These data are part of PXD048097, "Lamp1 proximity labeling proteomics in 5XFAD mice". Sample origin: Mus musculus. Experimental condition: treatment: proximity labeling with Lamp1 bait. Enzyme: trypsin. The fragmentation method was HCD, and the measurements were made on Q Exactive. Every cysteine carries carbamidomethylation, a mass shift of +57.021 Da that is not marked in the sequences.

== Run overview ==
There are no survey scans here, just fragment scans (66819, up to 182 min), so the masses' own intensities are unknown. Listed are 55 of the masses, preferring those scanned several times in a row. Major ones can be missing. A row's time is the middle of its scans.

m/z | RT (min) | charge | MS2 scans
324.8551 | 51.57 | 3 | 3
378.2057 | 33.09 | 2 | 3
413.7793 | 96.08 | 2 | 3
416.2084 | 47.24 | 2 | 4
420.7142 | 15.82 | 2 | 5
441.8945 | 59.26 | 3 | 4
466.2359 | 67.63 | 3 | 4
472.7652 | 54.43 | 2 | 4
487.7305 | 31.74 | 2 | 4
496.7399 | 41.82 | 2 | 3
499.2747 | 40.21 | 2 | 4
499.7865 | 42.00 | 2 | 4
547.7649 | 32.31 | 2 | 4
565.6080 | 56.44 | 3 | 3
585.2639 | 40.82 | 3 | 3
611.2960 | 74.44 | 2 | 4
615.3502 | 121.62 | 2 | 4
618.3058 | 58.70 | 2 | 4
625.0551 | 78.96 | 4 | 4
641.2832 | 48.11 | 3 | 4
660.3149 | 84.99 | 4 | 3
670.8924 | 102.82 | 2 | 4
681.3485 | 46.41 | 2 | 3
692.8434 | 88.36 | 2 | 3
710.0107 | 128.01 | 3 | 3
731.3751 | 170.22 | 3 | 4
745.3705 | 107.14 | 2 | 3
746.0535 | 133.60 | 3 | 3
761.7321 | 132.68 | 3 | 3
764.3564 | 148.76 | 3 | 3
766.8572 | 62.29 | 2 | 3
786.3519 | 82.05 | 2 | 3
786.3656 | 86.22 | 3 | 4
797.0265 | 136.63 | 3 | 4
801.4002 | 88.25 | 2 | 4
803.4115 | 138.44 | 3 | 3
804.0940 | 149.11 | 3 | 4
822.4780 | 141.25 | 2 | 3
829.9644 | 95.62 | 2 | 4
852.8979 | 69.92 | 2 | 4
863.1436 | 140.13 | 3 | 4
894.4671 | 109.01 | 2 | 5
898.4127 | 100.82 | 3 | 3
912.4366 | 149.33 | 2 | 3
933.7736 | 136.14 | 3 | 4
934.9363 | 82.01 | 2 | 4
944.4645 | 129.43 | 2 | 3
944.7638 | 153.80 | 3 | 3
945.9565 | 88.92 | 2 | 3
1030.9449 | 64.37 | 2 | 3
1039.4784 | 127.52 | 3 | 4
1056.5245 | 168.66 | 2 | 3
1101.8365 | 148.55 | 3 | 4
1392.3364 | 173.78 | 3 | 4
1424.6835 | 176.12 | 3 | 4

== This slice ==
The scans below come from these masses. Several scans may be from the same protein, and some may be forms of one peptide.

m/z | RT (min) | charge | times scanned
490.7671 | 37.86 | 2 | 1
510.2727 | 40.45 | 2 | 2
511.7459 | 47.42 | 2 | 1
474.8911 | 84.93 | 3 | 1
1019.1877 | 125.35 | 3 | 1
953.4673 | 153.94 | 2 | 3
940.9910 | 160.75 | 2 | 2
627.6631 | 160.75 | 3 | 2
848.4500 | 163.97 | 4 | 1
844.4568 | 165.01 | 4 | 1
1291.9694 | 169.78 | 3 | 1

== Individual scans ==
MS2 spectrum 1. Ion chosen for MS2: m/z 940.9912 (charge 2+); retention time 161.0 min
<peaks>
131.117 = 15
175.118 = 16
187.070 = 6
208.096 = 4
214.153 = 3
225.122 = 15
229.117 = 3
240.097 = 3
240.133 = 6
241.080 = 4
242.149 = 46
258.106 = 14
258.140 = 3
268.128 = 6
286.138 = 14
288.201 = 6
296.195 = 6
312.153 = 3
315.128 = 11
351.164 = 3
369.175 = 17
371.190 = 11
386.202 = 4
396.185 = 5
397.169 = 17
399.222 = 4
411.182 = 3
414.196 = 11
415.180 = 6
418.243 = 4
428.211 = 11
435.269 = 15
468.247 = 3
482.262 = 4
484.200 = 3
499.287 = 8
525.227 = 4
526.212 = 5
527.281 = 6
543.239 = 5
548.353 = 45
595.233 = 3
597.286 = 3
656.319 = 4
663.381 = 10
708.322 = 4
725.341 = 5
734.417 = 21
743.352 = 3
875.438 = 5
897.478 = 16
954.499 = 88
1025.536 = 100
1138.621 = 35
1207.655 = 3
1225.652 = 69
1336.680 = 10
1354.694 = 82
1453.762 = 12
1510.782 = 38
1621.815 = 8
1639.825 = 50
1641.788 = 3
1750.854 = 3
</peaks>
Labelled peaks: y1 175.118; internal-EG 187.070; a2 214.153; b2-17 225.122; internal-VE 229.117; internal-QE-18 240.097; b2 242.149; internal-QE 258.106; internal-EGV-18 268.128; internal-EGV 286.138; y2 288.201; internal-QEG 315.128; b3 371.190; b4-17 411.182; internal-QEGV 414.196; internal-EGVE 415.180; y3-17 418.243; b4 428.211; y3 435.269; a5 499.287; b5 527.281; y4 548.353; b6 656.319; y5 663.381; b7-18 725.341; y6 734.417; b7 743.352; y16-18^2 875.438; y7 897.478; y8 954.499; y9 1025.536; y10 1138.621; y11 1225.652; y12-18 1336.680; y12 1354.694; y13 1453.762; y14 1510.782; y15-18 1621.815; y15 1639.825; y16-17 1750.854
Proposed peptide: IQEGVESLAGYADIFLR (prob. 0.99)

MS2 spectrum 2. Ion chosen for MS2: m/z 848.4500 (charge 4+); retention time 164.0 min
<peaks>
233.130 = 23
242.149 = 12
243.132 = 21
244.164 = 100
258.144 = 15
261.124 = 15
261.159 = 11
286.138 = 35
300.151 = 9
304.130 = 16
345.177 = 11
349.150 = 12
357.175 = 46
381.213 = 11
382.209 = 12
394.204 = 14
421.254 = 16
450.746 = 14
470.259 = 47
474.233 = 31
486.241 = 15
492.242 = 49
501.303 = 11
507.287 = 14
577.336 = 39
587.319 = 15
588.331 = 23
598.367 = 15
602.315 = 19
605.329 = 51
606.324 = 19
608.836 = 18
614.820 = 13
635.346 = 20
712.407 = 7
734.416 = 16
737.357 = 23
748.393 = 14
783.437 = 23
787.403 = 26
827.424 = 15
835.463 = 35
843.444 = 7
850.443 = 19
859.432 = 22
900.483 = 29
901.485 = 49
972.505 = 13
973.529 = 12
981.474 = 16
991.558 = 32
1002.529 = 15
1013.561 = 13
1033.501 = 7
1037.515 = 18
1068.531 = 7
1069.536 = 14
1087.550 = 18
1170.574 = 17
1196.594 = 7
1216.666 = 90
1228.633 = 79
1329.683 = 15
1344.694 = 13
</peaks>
Labelled peaks: a2 233.130; internal-GVT 258.144; b2 261.124; internal-GQY 349.150; internal-PQGV 382.209; y3 421.254; b4 486.241; internal-PYLLD 602.315; y11^2 608.836; y5 635.346; y6 734.416; y7 835.463; b7 859.432; b8 972.505; y9-18 973.529; y9 991.558; b9-18 1069.536; b9 1087.550; y11 1216.666
Proposed peptide: M(ox)LPQPYLLDPSITLGQYVQPQGVTVVDFVR isolated at M+1 (prob. 0.80)

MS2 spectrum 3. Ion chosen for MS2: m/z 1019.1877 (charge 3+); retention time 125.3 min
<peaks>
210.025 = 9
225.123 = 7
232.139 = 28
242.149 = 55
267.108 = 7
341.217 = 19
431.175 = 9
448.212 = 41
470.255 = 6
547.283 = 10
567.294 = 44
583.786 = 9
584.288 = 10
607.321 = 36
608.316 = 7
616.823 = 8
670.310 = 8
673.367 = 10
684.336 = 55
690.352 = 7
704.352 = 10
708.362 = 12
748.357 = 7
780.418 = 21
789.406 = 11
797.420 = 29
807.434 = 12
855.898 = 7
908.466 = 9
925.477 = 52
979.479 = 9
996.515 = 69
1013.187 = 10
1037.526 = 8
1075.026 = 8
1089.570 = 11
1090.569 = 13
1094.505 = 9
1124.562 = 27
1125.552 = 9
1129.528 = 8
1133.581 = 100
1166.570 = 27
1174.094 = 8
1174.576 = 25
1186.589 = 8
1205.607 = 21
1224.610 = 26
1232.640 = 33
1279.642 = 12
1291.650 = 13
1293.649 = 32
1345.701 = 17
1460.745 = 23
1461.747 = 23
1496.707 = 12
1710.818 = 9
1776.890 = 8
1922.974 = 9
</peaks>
Labelled peaks: none
Proposed peptide: unknown
Seems to contain ions of: LQVEHTVTEEITDVDLVHAQIHVSEGR/3 at m/z 1018.86, with y2 232.139; b2 242.149; b3 341.217; y4 448.212; y5 547.283; b5 607.321; b7 807.434; y9 996.515; b9 1037.526; y10 1133.581; b10 1166.570

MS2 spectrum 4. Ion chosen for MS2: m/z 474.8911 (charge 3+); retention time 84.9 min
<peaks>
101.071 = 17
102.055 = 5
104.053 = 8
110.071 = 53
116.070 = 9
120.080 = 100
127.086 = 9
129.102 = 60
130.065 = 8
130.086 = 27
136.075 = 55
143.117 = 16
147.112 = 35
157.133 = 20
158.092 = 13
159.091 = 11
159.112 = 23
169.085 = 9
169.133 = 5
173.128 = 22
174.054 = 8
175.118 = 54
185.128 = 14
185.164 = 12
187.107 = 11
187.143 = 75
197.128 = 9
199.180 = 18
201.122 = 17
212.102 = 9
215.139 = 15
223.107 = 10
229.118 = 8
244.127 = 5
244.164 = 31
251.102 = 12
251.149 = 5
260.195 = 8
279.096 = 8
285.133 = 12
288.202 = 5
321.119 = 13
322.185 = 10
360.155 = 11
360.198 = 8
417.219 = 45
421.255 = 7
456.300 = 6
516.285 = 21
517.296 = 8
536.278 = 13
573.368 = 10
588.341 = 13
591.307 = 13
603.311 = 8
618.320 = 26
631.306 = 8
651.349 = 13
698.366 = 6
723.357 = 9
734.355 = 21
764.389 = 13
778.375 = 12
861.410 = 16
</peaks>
Labelled peaks: Imm-Q 101.071; Imm-M 104.053; Imm-H 110.071; Imm-F 120.080; y1-17 158.092; y1 175.118; y3 360.198; y4 417.219; y5 516.285; y6 631.306; y7 778.375
Proposed peptide: VNFHM(ox)FDVGGQR (prob. 0.99)

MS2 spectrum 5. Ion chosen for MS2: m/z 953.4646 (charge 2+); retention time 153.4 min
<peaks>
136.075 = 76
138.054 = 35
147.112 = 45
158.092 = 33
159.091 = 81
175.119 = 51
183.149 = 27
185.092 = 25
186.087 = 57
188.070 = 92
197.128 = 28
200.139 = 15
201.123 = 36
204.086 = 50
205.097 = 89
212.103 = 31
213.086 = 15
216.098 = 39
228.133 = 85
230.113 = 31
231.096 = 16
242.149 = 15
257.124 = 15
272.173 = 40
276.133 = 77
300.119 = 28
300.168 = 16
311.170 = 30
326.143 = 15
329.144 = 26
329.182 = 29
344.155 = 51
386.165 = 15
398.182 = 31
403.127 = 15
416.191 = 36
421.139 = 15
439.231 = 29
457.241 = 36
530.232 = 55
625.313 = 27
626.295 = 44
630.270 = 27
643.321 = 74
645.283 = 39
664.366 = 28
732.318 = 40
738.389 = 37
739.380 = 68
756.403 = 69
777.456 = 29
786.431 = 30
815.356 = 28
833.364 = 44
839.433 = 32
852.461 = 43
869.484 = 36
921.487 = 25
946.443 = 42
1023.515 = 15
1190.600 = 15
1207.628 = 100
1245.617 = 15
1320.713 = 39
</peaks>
Labelled peaks: none
Proposed peptide: unassigned

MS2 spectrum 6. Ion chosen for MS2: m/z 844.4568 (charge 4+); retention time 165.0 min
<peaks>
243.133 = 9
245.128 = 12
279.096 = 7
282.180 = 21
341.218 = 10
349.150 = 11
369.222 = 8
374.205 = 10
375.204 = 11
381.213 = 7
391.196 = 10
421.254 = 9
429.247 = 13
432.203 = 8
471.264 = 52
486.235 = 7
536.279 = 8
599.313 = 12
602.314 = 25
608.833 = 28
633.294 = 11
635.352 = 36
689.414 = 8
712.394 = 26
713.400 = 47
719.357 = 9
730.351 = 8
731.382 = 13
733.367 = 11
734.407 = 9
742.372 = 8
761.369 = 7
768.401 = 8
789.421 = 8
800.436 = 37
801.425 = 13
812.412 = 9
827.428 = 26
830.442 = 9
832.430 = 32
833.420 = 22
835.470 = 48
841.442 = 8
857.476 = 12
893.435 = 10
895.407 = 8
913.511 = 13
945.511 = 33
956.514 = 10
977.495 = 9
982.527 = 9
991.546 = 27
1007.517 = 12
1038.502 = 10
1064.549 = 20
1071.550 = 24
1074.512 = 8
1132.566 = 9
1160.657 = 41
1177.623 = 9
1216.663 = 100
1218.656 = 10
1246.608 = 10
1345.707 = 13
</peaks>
Labelled peaks: b2 245.128; internal-GQY 349.150; internal-PYL 374.205; internal-QYV 391.196; y3 421.254; internal-PQPY 486.235; y4 536.279; internal-PQPYL 599.313; internal-PYLLD 602.314; y11^2 608.833; y5 635.352; internal-PQPYLL 712.394; y13-18^2 713.400; b6 730.351; y6 734.407; y7 835.470; b8 956.514; y9 991.546; b9 1071.550; y11 1216.663
Proposed peptide: MLPQPYLLDPSITLGQYVQPQGVTVVDFVR isolated at M+1 (prob. 0.75); alternatively MLPQPYLLDPSITLGQYVQ(deam)PQGVTVVDFVR (prob. 0.10)

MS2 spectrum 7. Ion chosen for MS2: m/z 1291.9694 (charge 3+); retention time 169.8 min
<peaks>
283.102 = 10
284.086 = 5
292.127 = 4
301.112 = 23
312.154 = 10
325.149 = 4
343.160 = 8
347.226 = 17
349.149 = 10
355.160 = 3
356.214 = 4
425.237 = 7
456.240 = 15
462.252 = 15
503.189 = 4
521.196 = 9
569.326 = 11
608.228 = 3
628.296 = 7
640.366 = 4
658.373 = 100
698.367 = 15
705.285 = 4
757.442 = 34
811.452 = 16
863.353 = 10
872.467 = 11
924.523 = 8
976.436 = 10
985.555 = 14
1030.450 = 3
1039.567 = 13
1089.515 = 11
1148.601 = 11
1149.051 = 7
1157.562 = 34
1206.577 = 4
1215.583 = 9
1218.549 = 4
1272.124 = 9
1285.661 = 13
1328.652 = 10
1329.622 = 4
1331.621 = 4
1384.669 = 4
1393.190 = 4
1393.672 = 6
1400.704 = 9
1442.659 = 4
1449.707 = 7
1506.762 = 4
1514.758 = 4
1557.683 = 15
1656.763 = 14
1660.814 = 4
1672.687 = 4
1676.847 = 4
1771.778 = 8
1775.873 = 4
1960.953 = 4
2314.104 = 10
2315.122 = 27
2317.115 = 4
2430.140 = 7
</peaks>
Labelled peaks: internal-YQ 292.127; internal-QGD 301.112; internal-DVP 312.154; internal-PSSA 343.160; y3 347.226; b3 349.149; internal-PEQ 355.160; internal-LLE 356.214; internal-LDVP 425.237; internal-PSSAL 456.240; y4 462.252; b5-18 503.189; b5 521.196; internal-PSSALL 569.326; y6-18 640.366; y6 658.373; b7 705.285; y7 757.442; b9 863.353; y8 872.467; b10 976.436; y9 985.555; b11 1089.515; y10 1148.601; y20-18^2 1149.051; y21-18^2 1206.577; y21^2 1215.583; b12 1218.549; y22^2 1272.124; y11 1285.661; y23^2 1328.652; b13 1331.621; y24-17^2 1384.669; y24^2 1393.190; y12 1400.704; y25^2 1449.707; y15 1775.873; y17 1960.953; y20 2315.122; y21 2430.140
Proposed peptide: GYQGDPSSALLELLDPEQNAN(deam)FLDHYLDVPVDLSK (prob. 0.75); alternatively GYQGDPSSALLELLDPEQN(deam)ANFLDHYLDVPVDLSK (prob. 0.05)

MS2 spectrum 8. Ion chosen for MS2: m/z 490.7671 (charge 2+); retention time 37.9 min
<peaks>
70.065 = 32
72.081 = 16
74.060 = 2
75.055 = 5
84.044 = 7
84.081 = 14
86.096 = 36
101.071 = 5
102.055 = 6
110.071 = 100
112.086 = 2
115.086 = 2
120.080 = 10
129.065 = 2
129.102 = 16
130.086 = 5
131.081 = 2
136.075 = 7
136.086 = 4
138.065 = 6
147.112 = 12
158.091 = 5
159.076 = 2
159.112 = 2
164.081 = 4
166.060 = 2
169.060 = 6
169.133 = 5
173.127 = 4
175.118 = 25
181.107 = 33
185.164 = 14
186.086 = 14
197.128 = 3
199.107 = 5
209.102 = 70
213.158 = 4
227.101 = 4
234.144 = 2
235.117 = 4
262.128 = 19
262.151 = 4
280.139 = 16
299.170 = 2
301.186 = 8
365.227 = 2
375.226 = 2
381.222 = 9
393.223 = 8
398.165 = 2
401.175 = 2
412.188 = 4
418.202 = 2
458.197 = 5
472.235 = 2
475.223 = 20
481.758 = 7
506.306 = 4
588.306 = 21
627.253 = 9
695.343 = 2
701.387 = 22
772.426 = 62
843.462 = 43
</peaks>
Labelled peaks: Imm-L/I 86.096; Imm-H 110.071; Imm-R-17 112.086; y1-17 158.091; y1 175.118; a2 181.107; b2 209.102; b3-18 262.128; b3 280.139; a4 365.227; b4 393.223; y4-17 401.175; y4 418.202; y5-17 458.197; y5 475.223; precursor-18^2 481.758; b5 506.306; y6 588.306; y7 701.387; y8 772.426; y9 843.462
Proposed peptide: HAALLGGGQ(deam)R (prob. 0.95)

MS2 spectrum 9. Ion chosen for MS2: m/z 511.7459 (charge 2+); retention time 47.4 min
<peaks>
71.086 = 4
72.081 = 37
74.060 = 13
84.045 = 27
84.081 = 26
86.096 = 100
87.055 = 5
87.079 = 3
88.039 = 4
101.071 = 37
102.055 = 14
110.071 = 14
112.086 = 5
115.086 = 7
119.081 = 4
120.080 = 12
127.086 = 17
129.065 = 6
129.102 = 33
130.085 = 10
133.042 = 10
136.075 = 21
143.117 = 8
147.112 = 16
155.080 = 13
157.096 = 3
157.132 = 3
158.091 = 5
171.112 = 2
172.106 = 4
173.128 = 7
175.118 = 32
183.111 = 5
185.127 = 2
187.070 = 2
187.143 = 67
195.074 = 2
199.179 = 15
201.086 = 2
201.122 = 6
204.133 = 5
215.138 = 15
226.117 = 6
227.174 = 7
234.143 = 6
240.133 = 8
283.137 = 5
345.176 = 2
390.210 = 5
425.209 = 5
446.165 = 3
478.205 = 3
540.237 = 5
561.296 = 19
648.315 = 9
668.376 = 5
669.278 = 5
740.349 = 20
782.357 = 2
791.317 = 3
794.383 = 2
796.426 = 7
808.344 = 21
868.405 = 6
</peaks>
Labelled peaks: a1 74.060; Imm-E-18 84.045; Imm-K-17 84.081; Imm-L/I 86.096; Imm-D 88.039; Imm-E 102.055; y1-18 129.102; y1-17 130.085; Imm-C(cam) 133.042; y1 147.112; a2 187.143; b2 215.138; y2 234.143; y3-18 345.176; internal-CGLD 446.165; y6 648.315; y7-17 791.317; y7 808.344
Proposed peptide: TLCGLDESK (prob. 0.99)

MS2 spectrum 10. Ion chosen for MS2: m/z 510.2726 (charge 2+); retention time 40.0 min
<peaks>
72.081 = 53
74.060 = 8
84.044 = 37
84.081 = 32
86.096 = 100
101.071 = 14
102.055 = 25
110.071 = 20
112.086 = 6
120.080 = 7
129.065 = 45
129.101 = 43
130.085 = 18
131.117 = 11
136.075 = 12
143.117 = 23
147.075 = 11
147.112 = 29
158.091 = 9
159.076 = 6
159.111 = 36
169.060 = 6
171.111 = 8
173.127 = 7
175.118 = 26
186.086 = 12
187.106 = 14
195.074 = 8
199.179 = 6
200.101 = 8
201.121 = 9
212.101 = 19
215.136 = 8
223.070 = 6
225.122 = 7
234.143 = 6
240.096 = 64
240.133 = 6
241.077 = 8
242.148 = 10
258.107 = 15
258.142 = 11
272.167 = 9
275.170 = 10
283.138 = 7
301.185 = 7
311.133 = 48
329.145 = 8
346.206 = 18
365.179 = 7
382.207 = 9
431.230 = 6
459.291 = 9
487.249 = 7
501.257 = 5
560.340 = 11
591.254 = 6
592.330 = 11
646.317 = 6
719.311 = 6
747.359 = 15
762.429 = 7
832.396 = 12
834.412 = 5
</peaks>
Labelled peaks: Imm-V 72.081; Imm-T 74.060; Imm-E-18 84.044; Imm-K-17 84.081; Imm-Q 101.071; a1 102.055; y1-18 129.101; y1-17 130.085; y1 147.112; y2 234.143; b2-18 240.096; b2-17 241.077; b2 258.107; b3-18 311.133; b3 329.145; y6^2 346.206; precursor-18^2 501.257; y5 592.330; y7 762.429
Proposed peptide: EQAVKTESK (prob. 0.99)

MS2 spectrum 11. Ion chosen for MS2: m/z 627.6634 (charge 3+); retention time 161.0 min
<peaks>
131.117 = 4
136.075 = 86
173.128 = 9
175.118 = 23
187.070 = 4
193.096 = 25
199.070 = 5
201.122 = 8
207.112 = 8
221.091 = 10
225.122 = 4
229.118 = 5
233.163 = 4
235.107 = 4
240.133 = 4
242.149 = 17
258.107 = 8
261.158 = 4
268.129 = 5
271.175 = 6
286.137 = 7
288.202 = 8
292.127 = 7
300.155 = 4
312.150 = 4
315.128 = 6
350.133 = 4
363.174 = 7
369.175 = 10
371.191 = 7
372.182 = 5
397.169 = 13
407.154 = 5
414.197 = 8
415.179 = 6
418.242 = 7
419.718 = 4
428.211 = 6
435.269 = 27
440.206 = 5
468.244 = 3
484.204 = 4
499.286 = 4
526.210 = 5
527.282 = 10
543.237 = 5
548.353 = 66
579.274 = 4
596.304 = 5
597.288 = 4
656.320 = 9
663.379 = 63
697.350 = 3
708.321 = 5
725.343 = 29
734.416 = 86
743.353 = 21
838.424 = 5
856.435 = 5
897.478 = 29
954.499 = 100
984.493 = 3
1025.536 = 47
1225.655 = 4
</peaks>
The same neutral mass as scan 1, at another charge and at about the same time. Shared peaks include that scan's y3, y4, y5, y6, y7, y8, y9 and y11.
Labelled peaks: Imm-Y 136.075; internal-SL-28 173.128; y1 175.118; internal-EG 187.070; internal-GY-28 193.096; internal-SL 201.122; internal-YA-28 207.112; internal-GY 221.091; b2-17 225.122; internal-VE 229.118; internal-IF-28 233.163; internal-YA 235.107; b2 242.149; internal-QE 258.107; internal-IF 261.158; internal-EGV-18 268.129; y2-17 271.175; internal-EGV 286.137; y2 288.202; internal-AGY 292.127; internal-ADI 300.155; internal-QEG 315.128; internal-YAD 350.133; b3 371.191; internal-GYAD 407.154; internal-QEGV 414.197; internal-EGVE 415.179; y3-17 418.242; b4 428.211; y3 435.269; a5 499.286; b5 527.282; y4 548.353; b6 656.320; y5 663.379; b7-18 725.343; y6 734.416; b7 743.353; b8-18 838.424; b8 856.435; y7 897.478; y8 954.499; b10 984.493; y9 1025.536; y11 1225.655
Proposed peptide: IQEGVESLAGYADIFLR (prob. 0.99)

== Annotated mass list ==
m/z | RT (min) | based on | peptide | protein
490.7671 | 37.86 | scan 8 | HAALLGGGQ(deam)R | Pccb
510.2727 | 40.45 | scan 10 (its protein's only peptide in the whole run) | EQAVKTESK | Cast (rests on one peptide)
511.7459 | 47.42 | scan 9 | TLCGLDESK | Lonp1
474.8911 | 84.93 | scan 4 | VNFHM(ox)FDVGGQR | Gnas (or a close relative)
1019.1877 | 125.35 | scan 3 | unknown | -
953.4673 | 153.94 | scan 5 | unknown | -
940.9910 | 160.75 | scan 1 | IQEGVESLAGYADIFLR | Pccb
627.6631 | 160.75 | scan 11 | IQEGVESLAGYADIFLR | Pccb
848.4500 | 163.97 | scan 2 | M(ox)LPQPYLLDPSITLGQYVQPQGVTVVDFVR isolated at M+1 (uncertain) | Tsfm, if the peptide is right
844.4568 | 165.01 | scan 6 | MLPQPYLLDPSITLGQYVQPQGVTVVDFVR isolated at M+1 (uncertain) | Tsfm
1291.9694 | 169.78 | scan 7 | GYQGDPSSALLELLDPEQNAN(deam)FLDHYLDVPVDLSK (uncertain) | Lonp1, if the peptide is right

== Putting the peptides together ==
- Scans 1, 8 and 11: 2 peptides of Propionyl-CoA carboxylase beta chain, mitochondrial (Pccb, Q99MN9). These scans cover residues 46-55 and 168-184 of its 541 residues.